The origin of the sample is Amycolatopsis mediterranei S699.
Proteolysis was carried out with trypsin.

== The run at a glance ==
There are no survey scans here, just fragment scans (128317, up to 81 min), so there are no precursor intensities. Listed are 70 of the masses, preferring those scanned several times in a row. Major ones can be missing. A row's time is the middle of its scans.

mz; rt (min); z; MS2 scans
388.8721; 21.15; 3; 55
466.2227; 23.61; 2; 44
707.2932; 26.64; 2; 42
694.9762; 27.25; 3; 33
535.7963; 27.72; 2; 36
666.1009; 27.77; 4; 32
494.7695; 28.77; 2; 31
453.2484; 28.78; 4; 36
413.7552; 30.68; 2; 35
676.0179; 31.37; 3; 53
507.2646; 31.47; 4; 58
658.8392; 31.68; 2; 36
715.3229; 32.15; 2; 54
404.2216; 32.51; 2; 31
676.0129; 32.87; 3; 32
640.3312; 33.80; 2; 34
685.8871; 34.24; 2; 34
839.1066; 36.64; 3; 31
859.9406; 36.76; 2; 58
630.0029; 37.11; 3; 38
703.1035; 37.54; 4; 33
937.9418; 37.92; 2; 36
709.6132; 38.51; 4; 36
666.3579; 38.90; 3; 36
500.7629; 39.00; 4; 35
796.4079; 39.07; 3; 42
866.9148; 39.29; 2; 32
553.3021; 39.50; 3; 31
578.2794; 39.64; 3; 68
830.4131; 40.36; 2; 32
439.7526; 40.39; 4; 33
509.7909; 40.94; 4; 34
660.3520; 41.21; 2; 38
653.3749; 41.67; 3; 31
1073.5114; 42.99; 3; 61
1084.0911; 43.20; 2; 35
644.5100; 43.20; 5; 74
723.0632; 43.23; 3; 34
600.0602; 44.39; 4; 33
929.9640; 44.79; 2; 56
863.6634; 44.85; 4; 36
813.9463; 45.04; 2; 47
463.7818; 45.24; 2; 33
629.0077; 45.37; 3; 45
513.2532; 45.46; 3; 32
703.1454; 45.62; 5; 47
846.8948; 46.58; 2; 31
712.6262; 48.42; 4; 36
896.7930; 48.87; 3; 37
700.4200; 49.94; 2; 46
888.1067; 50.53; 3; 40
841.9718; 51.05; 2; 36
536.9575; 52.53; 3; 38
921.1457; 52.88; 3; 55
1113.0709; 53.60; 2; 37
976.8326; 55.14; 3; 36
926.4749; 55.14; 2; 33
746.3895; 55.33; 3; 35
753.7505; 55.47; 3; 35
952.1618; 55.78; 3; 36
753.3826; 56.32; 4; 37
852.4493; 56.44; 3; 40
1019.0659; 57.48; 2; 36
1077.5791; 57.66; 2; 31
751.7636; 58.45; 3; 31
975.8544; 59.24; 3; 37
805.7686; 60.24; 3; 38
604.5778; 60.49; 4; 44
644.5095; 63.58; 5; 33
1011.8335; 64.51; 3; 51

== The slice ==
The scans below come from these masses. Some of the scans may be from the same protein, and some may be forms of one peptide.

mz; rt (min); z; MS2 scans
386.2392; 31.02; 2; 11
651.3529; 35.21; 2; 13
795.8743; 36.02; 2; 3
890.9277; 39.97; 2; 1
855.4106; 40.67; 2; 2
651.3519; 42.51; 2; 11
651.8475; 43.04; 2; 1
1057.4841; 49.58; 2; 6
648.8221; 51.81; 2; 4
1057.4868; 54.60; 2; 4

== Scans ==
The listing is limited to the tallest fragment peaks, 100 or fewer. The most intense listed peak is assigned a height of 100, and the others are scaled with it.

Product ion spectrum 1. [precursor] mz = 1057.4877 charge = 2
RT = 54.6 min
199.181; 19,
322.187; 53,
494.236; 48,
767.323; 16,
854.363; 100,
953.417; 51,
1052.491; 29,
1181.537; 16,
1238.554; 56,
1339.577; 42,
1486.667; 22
Rank 1: LLDGGGDFTGEVVSSADGDFR
Reliability: 90%
From: DUF1416 domain-containing protein (RAM_46230, A0A9R0UE84)
Fragment ions: [(199.181, "a2"), (322.187, "y2"), (494.236, "y4"), (767.323, "y7"), (854.363, "y8"), (953.417, "y9"), (1052.491, "y10"), (1181.537, "y11"), (1238.554, "y12"), (1339.577, "y13"), (1486.667, "y14")]

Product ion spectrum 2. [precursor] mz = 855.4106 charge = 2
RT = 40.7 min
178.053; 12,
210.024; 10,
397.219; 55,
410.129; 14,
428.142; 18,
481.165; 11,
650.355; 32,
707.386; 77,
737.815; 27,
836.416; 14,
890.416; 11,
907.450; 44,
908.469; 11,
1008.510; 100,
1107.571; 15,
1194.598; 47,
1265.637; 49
Rank 1: SGNGEASVTAEGPGVHQL
Reliability: 99%
From: DUF1416 domain-containing protein (RAM_46230, A0A9R0UE84)
Fragment ions: [(397.219, "y3"), (428.142, "b5-NH3"), (650.355, "y6"), (707.386, "y7"), (836.416, "y8"), (890.416, "y9-NH3"), (907.450, "y9"), (1008.510, "y10"), (1107.571, "y11"), (1194.598, "y12"), (1265.637, "y13")]

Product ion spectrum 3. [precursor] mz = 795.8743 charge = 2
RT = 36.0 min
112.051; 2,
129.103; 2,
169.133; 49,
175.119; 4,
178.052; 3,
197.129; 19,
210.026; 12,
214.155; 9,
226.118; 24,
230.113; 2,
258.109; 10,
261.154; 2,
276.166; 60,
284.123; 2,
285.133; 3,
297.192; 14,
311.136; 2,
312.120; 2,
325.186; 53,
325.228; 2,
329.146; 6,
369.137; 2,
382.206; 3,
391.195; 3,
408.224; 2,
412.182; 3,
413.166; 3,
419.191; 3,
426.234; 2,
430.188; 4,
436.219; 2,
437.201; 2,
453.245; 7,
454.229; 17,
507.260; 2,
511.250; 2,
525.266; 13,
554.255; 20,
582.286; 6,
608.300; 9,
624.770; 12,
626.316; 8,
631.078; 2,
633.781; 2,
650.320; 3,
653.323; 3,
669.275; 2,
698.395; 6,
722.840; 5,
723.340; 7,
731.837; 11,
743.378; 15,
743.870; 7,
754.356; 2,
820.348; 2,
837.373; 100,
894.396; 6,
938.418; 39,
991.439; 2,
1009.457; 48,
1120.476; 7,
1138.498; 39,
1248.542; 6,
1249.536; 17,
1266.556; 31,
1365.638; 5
Rank 1: GAPVQEATPADYDTR
Reliability: 99%
From: DUF1416 domain-containing protein (RAM_46230, A0A9R0UE84)
Fragment ions: [(169.133, "internal PV-CO"), (175.119, "y1"), (197.129, "internal PV"), (226.118, "b3"), (230.113, "internal QE-CO"), (258.109, "internal QE"), (276.166, "y2"), (284.123, "internal PAD"), (297.192, "a4"), (311.136, "internal QEA-H2O"), (325.186, "b4"), (329.146, "internal QEA"), (391.195, "y3"), (419.191, "y7²⁺"), (436.219, "b5-NH3"), (453.245, "b5"), (454.229, "internal PVQE"), (525.266, "internal PVQEA"), (554.255, "y4"), (582.286, "b6"), (624.770, "y11-H2O²⁺"), (626.316, "internal PVQEAT"), (633.781, "y11²⁺"), (653.323, "b7"), (669.275, "y5"), (722.840, "y13-H2O²⁺"), (723.340, "y13-H2O²⁺ 13C"), (731.837, "y13²⁺"), (820.348, "y7-NH3"), (837.373, "y7"), (938.418, "y8"), (991.439, "y9-H2O"), (1009.457, "y9"), (1120.476, "y10-H2O"), (1138.498, "y10"), (1248.542, "y11-H2O"), (1249.536, "y11-NH3"), (1266.556, "y11"), (1365.638, "y12")]

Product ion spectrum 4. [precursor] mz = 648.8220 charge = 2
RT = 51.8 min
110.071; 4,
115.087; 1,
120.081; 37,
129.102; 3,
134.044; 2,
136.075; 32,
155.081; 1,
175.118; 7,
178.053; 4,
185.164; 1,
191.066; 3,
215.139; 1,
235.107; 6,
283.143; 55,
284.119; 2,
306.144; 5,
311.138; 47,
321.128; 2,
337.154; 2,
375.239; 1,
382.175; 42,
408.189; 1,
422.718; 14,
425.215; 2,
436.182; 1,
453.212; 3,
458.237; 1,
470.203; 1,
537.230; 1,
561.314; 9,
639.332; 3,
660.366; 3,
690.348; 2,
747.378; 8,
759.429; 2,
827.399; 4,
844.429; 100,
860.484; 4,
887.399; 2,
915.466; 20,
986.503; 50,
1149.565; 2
Rank 1: FYAAPGEWTVR
Reliability: 99%
From: DUF1416 domain-containing protein (RAM_46230, A0A9R0UE84)
Fragment ions: [(120.081, "immonium F"), (136.075, "immonium Y"), (155.081, "internal PG"), (175.118, "y1"), (235.107, "internal YA"), (283.143, "a2"), (306.144, "internal YAA"), (311.138, "b2"), (382.175, "b3"), (422.718, "y7²⁺"), (425.215, "a4"), (453.212, "b4"), (458.237, "y8²⁺"), (470.203, "internal PGEW"), (561.314, "y4"), (747.378, "y6"), (827.399, "y7-NH3"), (844.429, "y7"), (915.466, "y8"), (986.503, "y9"), (1149.565, "y10")]

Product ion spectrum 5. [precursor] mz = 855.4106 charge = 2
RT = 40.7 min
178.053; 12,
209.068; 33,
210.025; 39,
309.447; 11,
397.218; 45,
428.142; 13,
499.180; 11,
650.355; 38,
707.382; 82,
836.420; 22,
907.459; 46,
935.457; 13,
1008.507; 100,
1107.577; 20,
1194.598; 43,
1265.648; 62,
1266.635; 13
The same precursor as scan 2 and at about the same time. Shared peaks include scan 2's y6, y7, y8, y9, y10, y11, y12 and y13.
Rank 1: SGNGEASVTAEGPGVHQL
Reliability: 99%
From: DUF1416 domain-containing protein (RAM_46230, A0A9R0UE84)
Fragment ions: [(397.218, "y3"), (428.142, "b5-NH3"), (499.180, "b6-NH3"), (650.355, "y6"), (707.382, "y7"), (836.420, "y8"), (907.459, "y9"), (1008.507, "y10"), (1107.577, "y11"), (1194.598, "y12"), (1265.648, "y13")]

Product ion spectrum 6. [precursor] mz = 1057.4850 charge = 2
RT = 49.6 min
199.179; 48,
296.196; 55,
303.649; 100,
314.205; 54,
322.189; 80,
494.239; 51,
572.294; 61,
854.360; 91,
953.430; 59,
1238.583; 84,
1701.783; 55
The same precursor as scan 1, but 5 min earlier. The peaks in common include that scan's y2, y4, y8 and y9.
Rank 1: LLDGGGDFTGEVVSSADGDFR
Reliability: 90%
From: DUF1416 domain-containing protein (RAM_46230, A0A9R0UE84)
Fragment ions: [(199.179, "a2"), (314.205, "a3"), (322.189, "y2"), (494.239, "y4"), (854.360, "y8"), (953.430, "y9"), (1238.583, "y12")]

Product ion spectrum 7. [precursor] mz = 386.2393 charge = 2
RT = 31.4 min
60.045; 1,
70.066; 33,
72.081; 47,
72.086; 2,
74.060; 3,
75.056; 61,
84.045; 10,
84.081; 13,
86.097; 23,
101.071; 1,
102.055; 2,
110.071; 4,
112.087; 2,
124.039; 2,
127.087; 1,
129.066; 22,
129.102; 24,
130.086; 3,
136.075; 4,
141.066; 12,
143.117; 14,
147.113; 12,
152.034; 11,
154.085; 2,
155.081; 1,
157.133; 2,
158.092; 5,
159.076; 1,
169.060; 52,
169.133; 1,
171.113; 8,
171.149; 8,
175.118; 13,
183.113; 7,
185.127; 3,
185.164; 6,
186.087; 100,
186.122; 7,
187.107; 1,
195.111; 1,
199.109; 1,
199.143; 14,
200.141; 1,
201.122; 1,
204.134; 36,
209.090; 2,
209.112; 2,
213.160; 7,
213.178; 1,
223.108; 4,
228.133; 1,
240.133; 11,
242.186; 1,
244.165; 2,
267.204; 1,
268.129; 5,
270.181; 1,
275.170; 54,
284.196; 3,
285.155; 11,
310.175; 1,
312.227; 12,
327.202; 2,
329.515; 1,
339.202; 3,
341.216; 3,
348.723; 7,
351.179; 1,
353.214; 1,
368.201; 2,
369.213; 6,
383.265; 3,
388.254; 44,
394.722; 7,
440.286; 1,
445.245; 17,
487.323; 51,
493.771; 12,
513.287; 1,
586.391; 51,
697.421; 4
Rank 1: GQVVLAGK
Reliability: 99%
From: DUF1416 domain-containing protein (RAM_46230, A0A9R0UE84)
Fragment ions: [(72.081, "immonium V"), (84.045, "immonium Q-NH3"), (84.081, "immonium K-NH3"), (86.097, "immonium L/I"), (101.071, "immonium Q"), (129.066, "internal AG"), (129.102, "y1-H2O"), (130.086, "y1-NH3"), (147.113, "y1"), (157.133, "internal LA-CO"), (158.092, "a2"), (169.060, "b2-NH3"), (171.149, "internal VV-CO"), (185.127, "internal LA"), (185.164, "internal VL-CO"), (186.087, "b2"), (186.122, "y2-H2O"), (187.107, "y2-NH3"), (199.143, "internal VV"), (204.134, "y2"), (213.160, "internal VL"), (228.133, "internal QV"), (244.165, "y5²⁺"), (268.129, "b3-NH3"), (275.170, "y3"), (284.196, "internal VLA"), (285.155, "b3"), (312.227, "internal VVL"), (327.202, "internal QVV"), (341.216, "internal VLAG"), (383.265, "internal VVLA"), (388.254, "y4"), (440.286, "internal QVVL"), (487.323, "y5"), (586.391, "y6"), (697.421, "y7-NH3")]

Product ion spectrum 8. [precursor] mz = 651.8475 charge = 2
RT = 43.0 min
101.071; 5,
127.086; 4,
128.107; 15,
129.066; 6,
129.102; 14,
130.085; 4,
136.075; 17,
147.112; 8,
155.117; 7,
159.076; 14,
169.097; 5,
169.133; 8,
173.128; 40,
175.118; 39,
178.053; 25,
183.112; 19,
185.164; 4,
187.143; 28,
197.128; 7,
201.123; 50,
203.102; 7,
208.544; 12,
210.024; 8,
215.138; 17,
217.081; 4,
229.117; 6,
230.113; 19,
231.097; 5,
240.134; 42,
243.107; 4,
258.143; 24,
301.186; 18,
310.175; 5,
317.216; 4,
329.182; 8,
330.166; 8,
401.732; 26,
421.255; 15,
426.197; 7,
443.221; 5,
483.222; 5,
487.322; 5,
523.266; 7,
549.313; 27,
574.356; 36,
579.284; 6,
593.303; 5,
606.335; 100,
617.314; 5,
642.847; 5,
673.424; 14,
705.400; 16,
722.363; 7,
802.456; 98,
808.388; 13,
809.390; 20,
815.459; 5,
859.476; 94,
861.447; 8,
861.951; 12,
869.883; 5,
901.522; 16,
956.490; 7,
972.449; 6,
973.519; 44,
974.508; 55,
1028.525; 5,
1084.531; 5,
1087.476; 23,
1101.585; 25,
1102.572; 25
Rank 1: VTGANGPVGGAFVR with an M+1 precursor
Reliability: 50%
Runners-up: VTGAN[Deamidated]GPVGGAFVR (40%)
A deamidated peptide is hard to tell from a heavier isotope of the unmodified one.
From: DUF1416 domain-containing protein (RAM_46230, A0A9R0UE84)
Fragment ions for the leading candidate: [(101.071, "internal GA-CO"), (129.066, "internal GA"), (159.076, "internal TG"), (169.133, "internal PV-CO"), (173.128, "a2"), (175.118, "y1"), (183.112, "b2-H2O"), (197.128, "internal PV"), (201.123, "b2"), (230.113, "internal TGA"), (240.134, "b3-H2O"), (243.107, "internal GAN"), (258.143, "b3"), (301.186, "a4"), (329.182, "b4"), (401.732, "y8²⁺"), (421.255, "y3"), (426.197, "b5-NH3"), (443.221, "b5"), (483.222, "b6-NH3"), (549.313, "y5"), (579.284, "b7-H2O"), (593.303, "y13-NH3²⁺"), (606.335, "y6"), (705.400, "y7"), (802.456, "y8"), (859.476, "y9"), (956.490, "y10-NH3"), (973.519, "y10"), (1101.585, "y12")]

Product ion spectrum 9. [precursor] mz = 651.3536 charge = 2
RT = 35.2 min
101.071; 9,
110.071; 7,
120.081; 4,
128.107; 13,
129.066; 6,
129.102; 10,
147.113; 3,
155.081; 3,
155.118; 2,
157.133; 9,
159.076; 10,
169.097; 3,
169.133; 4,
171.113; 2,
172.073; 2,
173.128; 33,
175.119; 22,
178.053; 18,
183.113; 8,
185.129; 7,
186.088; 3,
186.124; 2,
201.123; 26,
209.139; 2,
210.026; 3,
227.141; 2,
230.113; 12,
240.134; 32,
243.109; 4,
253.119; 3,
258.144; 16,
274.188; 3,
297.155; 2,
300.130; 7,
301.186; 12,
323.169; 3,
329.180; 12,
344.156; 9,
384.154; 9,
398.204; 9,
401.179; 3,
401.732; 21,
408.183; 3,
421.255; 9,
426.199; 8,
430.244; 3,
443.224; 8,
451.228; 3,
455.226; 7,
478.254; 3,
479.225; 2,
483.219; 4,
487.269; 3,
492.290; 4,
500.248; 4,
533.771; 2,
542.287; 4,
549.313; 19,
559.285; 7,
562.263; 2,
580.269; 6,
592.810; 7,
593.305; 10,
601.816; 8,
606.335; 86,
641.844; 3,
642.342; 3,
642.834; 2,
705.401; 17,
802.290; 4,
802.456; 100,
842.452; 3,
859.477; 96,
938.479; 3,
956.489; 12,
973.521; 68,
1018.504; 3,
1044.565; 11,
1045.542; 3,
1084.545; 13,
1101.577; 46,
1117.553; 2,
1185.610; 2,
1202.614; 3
Rank 1: VTGANGPVGGAFVR
Reliability: 99%
From: DUF1416 domain-containing protein (RAM_46230, A0A9R0UE84)
Fragment ions: [(101.071, "internal GA-CO"), (120.081, "immonium F"), (129.066, "internal GA"), (155.081, "internal GP"), (159.076, "internal TG"), (172.073, "internal NG"), (173.128, "a2"), (175.119, "y1"), (183.113, "b2-H2O"), (186.088, "internal AN"), (201.123, "b2"), (230.113, "internal TGA"), (240.134, "b3-H2O"), (243.109, "internal GAN"), (258.144, "b3"), (274.188, "y2"), (300.130, "internal GANG"), (301.186, "a4"), (329.180, "b4"), (344.156, "internal TGAN"), (401.732, "y8²⁺"), (421.255, "y3"), (426.199, "b5-NH3"), (430.244, "y9²⁺"), (443.224, "b5"), (483.219, "b6-NH3"), (487.269, "y10²⁺"), (492.290, "y4"), (500.248, "b6"), (549.313, "y5"), (580.269, "b7-NH3"), (592.810, "y13-H2O²⁺"), (593.305, "y13-NH3²⁺"), (601.816, "y13²⁺"), (606.335, "y6"), (642.342, "p-H2O²⁺"), (642.834, "p-NH3²⁺"), (705.401, "y7"), (802.456, "y8"), (842.452, "y9-NH3"), (859.477, "y9"), (956.489, "y10-NH3"), (973.521, "y10"), (1044.565, "y11"), (1084.545, "y12-NH3"), (1101.577, "y12")]

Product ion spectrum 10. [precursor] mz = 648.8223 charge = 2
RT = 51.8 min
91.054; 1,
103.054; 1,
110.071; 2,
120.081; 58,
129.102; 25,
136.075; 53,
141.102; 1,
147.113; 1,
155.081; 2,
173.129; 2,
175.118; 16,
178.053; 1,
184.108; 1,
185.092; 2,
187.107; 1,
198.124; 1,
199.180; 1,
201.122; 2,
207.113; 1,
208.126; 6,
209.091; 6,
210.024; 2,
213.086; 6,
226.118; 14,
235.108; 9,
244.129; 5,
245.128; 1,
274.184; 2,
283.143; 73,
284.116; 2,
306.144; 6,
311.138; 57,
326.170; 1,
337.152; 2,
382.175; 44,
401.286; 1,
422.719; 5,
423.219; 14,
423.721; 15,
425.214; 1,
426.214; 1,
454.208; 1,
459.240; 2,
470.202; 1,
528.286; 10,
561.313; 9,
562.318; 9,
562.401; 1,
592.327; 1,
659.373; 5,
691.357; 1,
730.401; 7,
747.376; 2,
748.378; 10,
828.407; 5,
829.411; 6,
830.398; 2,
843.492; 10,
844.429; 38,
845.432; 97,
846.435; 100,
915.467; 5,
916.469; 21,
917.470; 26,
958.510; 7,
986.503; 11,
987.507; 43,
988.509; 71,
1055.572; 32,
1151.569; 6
Same precursor as scan 4 and at about the same time. Shared peaks include scan 4's b3, y1, y4, y6, y7, y7²⁺, y8 and y9.
Rank 1: FYAAPGEWTVR
Reliability: 99%
From: DUF1416 domain-containing protein (RAM_46230, A0A9R0UE84)
Fragment ions: [(120.081, "immonium F"), (136.075, "immonium Y"), (175.118, "y1"), (226.118, "internal APG"), (274.184, "y2"), (283.143, "a2"), (306.144, "internal YAA"), (311.138, "b2"), (382.175, "b3"), (422.719, "y7²⁺"), (470.202, "internal PGEW"), (561.313, "y4"), (747.376, "y6"), (844.429, "y7"), (915.467, "y8"), (986.503, "y9")]

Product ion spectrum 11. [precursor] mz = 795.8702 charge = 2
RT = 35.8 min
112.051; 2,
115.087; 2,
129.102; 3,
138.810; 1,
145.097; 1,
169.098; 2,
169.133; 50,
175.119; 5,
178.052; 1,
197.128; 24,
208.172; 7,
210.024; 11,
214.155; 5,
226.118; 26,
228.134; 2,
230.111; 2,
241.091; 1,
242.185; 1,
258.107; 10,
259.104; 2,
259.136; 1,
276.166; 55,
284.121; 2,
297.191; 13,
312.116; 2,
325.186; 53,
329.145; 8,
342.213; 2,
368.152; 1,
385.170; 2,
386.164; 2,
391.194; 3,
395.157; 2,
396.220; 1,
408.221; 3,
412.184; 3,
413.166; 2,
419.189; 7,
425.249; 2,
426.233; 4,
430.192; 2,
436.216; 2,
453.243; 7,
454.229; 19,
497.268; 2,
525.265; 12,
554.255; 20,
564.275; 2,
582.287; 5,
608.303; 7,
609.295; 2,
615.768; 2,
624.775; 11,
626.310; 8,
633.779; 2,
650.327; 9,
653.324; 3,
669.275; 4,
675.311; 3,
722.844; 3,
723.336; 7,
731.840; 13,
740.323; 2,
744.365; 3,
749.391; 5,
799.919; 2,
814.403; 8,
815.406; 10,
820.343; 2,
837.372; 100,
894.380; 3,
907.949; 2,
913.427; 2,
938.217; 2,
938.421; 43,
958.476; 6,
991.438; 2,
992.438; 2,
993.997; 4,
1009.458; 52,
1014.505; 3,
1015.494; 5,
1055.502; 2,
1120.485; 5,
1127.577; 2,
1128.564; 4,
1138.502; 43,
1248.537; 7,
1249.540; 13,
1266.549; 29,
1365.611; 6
Same precursor as scan 3 and at about the same time. Recurring here: scan 3's y7²⁺, y8, y9, y10, y11, y11²⁺, y12 and y13²⁺.
Rank 1: GAPVQEATPADYDTR
Reliability: 99%
From: DUF1416 domain-containing protein (RAM_46230, A0A9R0UE84)
Fragment ions: [(169.098, "internal AP"), (169.133, "internal PV-CO"), (175.119, "y1"), (197.128, "internal PV"), (226.118, "b3"), (228.134, "internal VQ"), (230.111, "internal QE-CO"), (258.107, "internal QE"), (259.136, "y2-NH3"), (276.166, "y2"), (284.121, "internal PAD"), (297.191, "a4"), (325.186, "b4"), (329.145, "internal QEA"), (385.170, "internal TPAD"), (391.194, "y3"), (396.220, "internal APVQ"), (419.189, "y7²⁺"), (425.249, "a5"), (430.192, "internal QEAT"), (436.216, "b5-NH3"), (453.243, "b5"), (454.229, "internal PVQE"), (525.265, "internal PVQEA"), (554.255, "y4"), (564.275, "b6-H2O"), (582.287, "b6"), (624.775, "y11-H2O²⁺"), (626.310, "internal PVQEAT"), (633.779, "y11²⁺"), (653.324, "b7"), (669.275, "y5"), (722.844, "y13-H2O²⁺"), (723.336, "y13-NH3²⁺"), (731.840, "y13²⁺"), (740.323, "y6"), (820.343, "y7-NH3"), (837.372, "y7"), (938.421, "y8"), (991.438, "y9-H2O"), (992.438, "y9-NH3"), (1009.458, "y9"), (1120.485, "y10-H2O"), (1138.502, "y10"), (1248.537, "y11-H2O"), (1249.540, "y11-NH3"), (1266.549, "y11"), (1365.611, "y12")]

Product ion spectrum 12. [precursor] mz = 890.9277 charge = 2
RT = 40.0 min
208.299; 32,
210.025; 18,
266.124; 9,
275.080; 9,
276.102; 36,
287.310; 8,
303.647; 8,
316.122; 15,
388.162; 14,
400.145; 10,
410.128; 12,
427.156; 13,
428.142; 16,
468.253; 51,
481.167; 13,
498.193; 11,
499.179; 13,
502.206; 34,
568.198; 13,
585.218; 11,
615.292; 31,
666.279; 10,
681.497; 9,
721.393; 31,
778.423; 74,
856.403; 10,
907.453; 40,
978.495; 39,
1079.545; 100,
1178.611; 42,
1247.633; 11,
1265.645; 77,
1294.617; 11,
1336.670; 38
Compared with scan 2, the neutral mass is about 71.03 Da heavier. Shifted by that mass: that scan's y3 to 468.253 (y4 here), y6 to 721.393 (y7 here), y7 to 778.423 (y8 here), y8 to 907.453 (y9 here), y9 to 978.495 (y10 here).
Rank 1: SGNGEASVTAEGPGVHQLA
Reliability: 99%
From: DUF1416 domain-containing protein (RAM_46230, A0A9R0UE84)
Fragment ions: [(266.124, "internal HQ"), (316.122, "b4"), (427.156, "b5-H2O"), (428.142, "b5-NH3"), (468.253, "y4"), (498.193, "b6-H2O"), (499.179, "b6-NH3"), (585.218, "b7-H2O"), (721.393, "y7"), (778.423, "y8"), (907.453, "y9"), (978.495, "y10"), (1079.545, "y11"), (1178.611, "y12"), (1247.633, "y13-H2O"), (1265.645, "y13"), (1336.670, "y14")]

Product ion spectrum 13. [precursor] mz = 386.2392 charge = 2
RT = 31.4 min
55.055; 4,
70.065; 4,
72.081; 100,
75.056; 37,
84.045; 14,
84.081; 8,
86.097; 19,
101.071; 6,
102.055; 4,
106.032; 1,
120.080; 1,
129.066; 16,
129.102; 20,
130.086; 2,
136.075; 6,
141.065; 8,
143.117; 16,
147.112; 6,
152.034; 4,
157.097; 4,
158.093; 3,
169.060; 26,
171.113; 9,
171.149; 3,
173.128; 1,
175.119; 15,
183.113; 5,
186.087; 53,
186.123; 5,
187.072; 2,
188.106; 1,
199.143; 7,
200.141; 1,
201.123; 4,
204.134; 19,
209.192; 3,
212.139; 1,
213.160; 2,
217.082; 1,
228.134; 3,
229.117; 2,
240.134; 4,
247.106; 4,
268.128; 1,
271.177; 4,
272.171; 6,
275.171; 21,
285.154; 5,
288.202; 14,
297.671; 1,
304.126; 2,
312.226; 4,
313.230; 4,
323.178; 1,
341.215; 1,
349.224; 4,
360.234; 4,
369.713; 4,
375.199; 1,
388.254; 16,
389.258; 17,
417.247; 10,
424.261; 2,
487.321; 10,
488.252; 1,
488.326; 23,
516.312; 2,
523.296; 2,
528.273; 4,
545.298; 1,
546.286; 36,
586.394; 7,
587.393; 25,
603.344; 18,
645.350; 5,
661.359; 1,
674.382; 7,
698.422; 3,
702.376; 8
The same precursor as scan 7 and at about the same time. Recurring here: that scan's b2, b3, y1, y2, y3, y4, y5 and y6.
Rank 1: GQVVLAGK
Reliability: 99%
From: DUF1416 domain-containing protein (RAM_46230, A0A9R0UE84)
Fragment ions: [(72.081, "immonium V"), (84.045, "immonium Q-NH3"), (84.081, "immonium K-NH3"), (86.097, "immonium L/I"), (101.071, "immonium Q"), (129.102, "y1-H2O"), (130.086, "y1-NH3"), (147.112, "y1"), (158.093, "a2"), (169.060, "b2-NH3"), (186.087, "b2"), (186.123, "y2-H2O"), (204.134, "y2"), (268.128, "b3-NH3"), (275.171, "y3"), (285.154, "b3"), (312.226, "internal VVL"), (341.215, "internal VLAG"), (388.254, "y4"), (487.321, "y5"), (586.394, "y6")]
Probably co-isolated: AGVEEIR (2+), giving b2 129.066, y1 175.119, b3 228.134, y2 288.202, y3 417.247, y4 546.286, y5 645.350, y6 702.376

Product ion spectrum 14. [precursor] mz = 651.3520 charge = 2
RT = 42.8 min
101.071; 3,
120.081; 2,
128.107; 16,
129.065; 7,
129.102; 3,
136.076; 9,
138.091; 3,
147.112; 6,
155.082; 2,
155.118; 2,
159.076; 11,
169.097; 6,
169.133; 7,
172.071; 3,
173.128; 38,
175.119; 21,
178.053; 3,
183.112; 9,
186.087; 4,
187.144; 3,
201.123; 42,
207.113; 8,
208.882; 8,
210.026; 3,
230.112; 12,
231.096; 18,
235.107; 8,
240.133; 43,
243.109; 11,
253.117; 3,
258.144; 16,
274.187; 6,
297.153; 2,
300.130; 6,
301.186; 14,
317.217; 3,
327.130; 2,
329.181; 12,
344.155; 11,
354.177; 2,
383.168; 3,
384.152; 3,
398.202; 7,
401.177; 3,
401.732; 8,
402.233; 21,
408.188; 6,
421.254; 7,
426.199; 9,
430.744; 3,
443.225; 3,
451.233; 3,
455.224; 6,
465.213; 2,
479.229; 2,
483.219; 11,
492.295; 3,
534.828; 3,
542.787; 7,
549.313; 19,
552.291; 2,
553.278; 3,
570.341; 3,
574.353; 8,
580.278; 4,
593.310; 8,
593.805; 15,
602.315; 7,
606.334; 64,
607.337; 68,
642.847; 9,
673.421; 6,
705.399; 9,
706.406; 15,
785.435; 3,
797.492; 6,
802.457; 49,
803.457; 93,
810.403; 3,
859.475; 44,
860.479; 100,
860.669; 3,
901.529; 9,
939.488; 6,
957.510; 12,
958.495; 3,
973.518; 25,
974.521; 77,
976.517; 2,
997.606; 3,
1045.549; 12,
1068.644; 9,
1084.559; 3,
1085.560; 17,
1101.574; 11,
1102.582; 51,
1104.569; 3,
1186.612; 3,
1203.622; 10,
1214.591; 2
The same precursor as scan 9, but 8 min later. Shared peaks include that scan's y5, y6, y7, y8, y8²⁺, y9, y10 and y12.
Rank 1: VTGANGPVGGAFVR
Reliability: 99%
From: DUF1416 domain-containing protein (RAM_46230, A0A9R0UE84)
Fragment ions: [(120.081, "immonium F"), (173.128, "a2"), (175.119, "y1"), (183.112, "b2-H2O"), (186.087, "internal GGA"), (201.123, "b2"), (230.112, "internal TGA"), (240.133, "b3-H2O"), (243.109, "internal GAN"), (258.144, "b3"), (274.187, "y2"), (300.130, "internal GANG"), (301.186, "a4"), (329.181, "b4"), (344.155, "internal TGAN"), (401.732, "y8²⁺"), (421.254, "y3"), (426.199, "b5-NH3"), (443.225, "b5"), (483.219, "b6-NH3"), (492.295, "y4"), (549.313, "y5"), (580.278, "b7-NH3"), (606.334, "y6"), (705.399, "y7"), (785.435, "y8-NH3"), (802.457, "y8"), (810.403, "b10"), (859.475, "y9"), (973.518, "y10"), (1084.559, "y12-NH3"), (1101.574, "y12")]

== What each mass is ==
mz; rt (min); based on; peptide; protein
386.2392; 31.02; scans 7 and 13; GQVVLAGK; DUF1416 domain-containing protein (A0A9R0UE84)
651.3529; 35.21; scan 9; VTGANGPVGGAFVR; DUF1416 domain-containing protein (A0A9R0UE84)
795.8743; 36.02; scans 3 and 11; GAPVQEATPADYDTR; DUF1416 domain-containing protein (A0A9R0UE84)
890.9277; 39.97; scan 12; SGNGEASVTAEGPGVHQLA; DUF1416 domain-containing protein (A0A9R0UE84)
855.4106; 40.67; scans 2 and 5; SGNGEASVTAEGPGVHQL; DUF1416 domain-containing protein (A0A9R0UE84)
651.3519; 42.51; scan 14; VTGANGPVGGAFVR; DUF1416 domain-containing protein (A0A9R0UE84)
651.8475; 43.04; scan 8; VTGANGPVGGAFVR with an M+1 precursor (uncertain); DUF1416 domain-containing protein (A0A9R0UE84)
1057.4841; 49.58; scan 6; LLDGGGDFTGEVVSSADGDFR; DUF1416 domain-containing protein (A0A9R0UE84)
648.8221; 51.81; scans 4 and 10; FYAAPGEWTVR; DUF1416 domain-containing protein (A0A9R0UE84)
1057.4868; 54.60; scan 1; LLDGGGDFTGEVVSSADGDFR; DUF1416 domain-containing protein (A0A9R0UE84)

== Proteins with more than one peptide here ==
- Scans 1, 2, 3, 4, 5, 6, 7, 8, 9, 10, 11, 12, 13 and 14: 7 peptides of DUF1416 domain-containing protein (RAM_46230, A0A9R0UE84). These scans cover residues 8-76 and 81-99 of its 103 residues.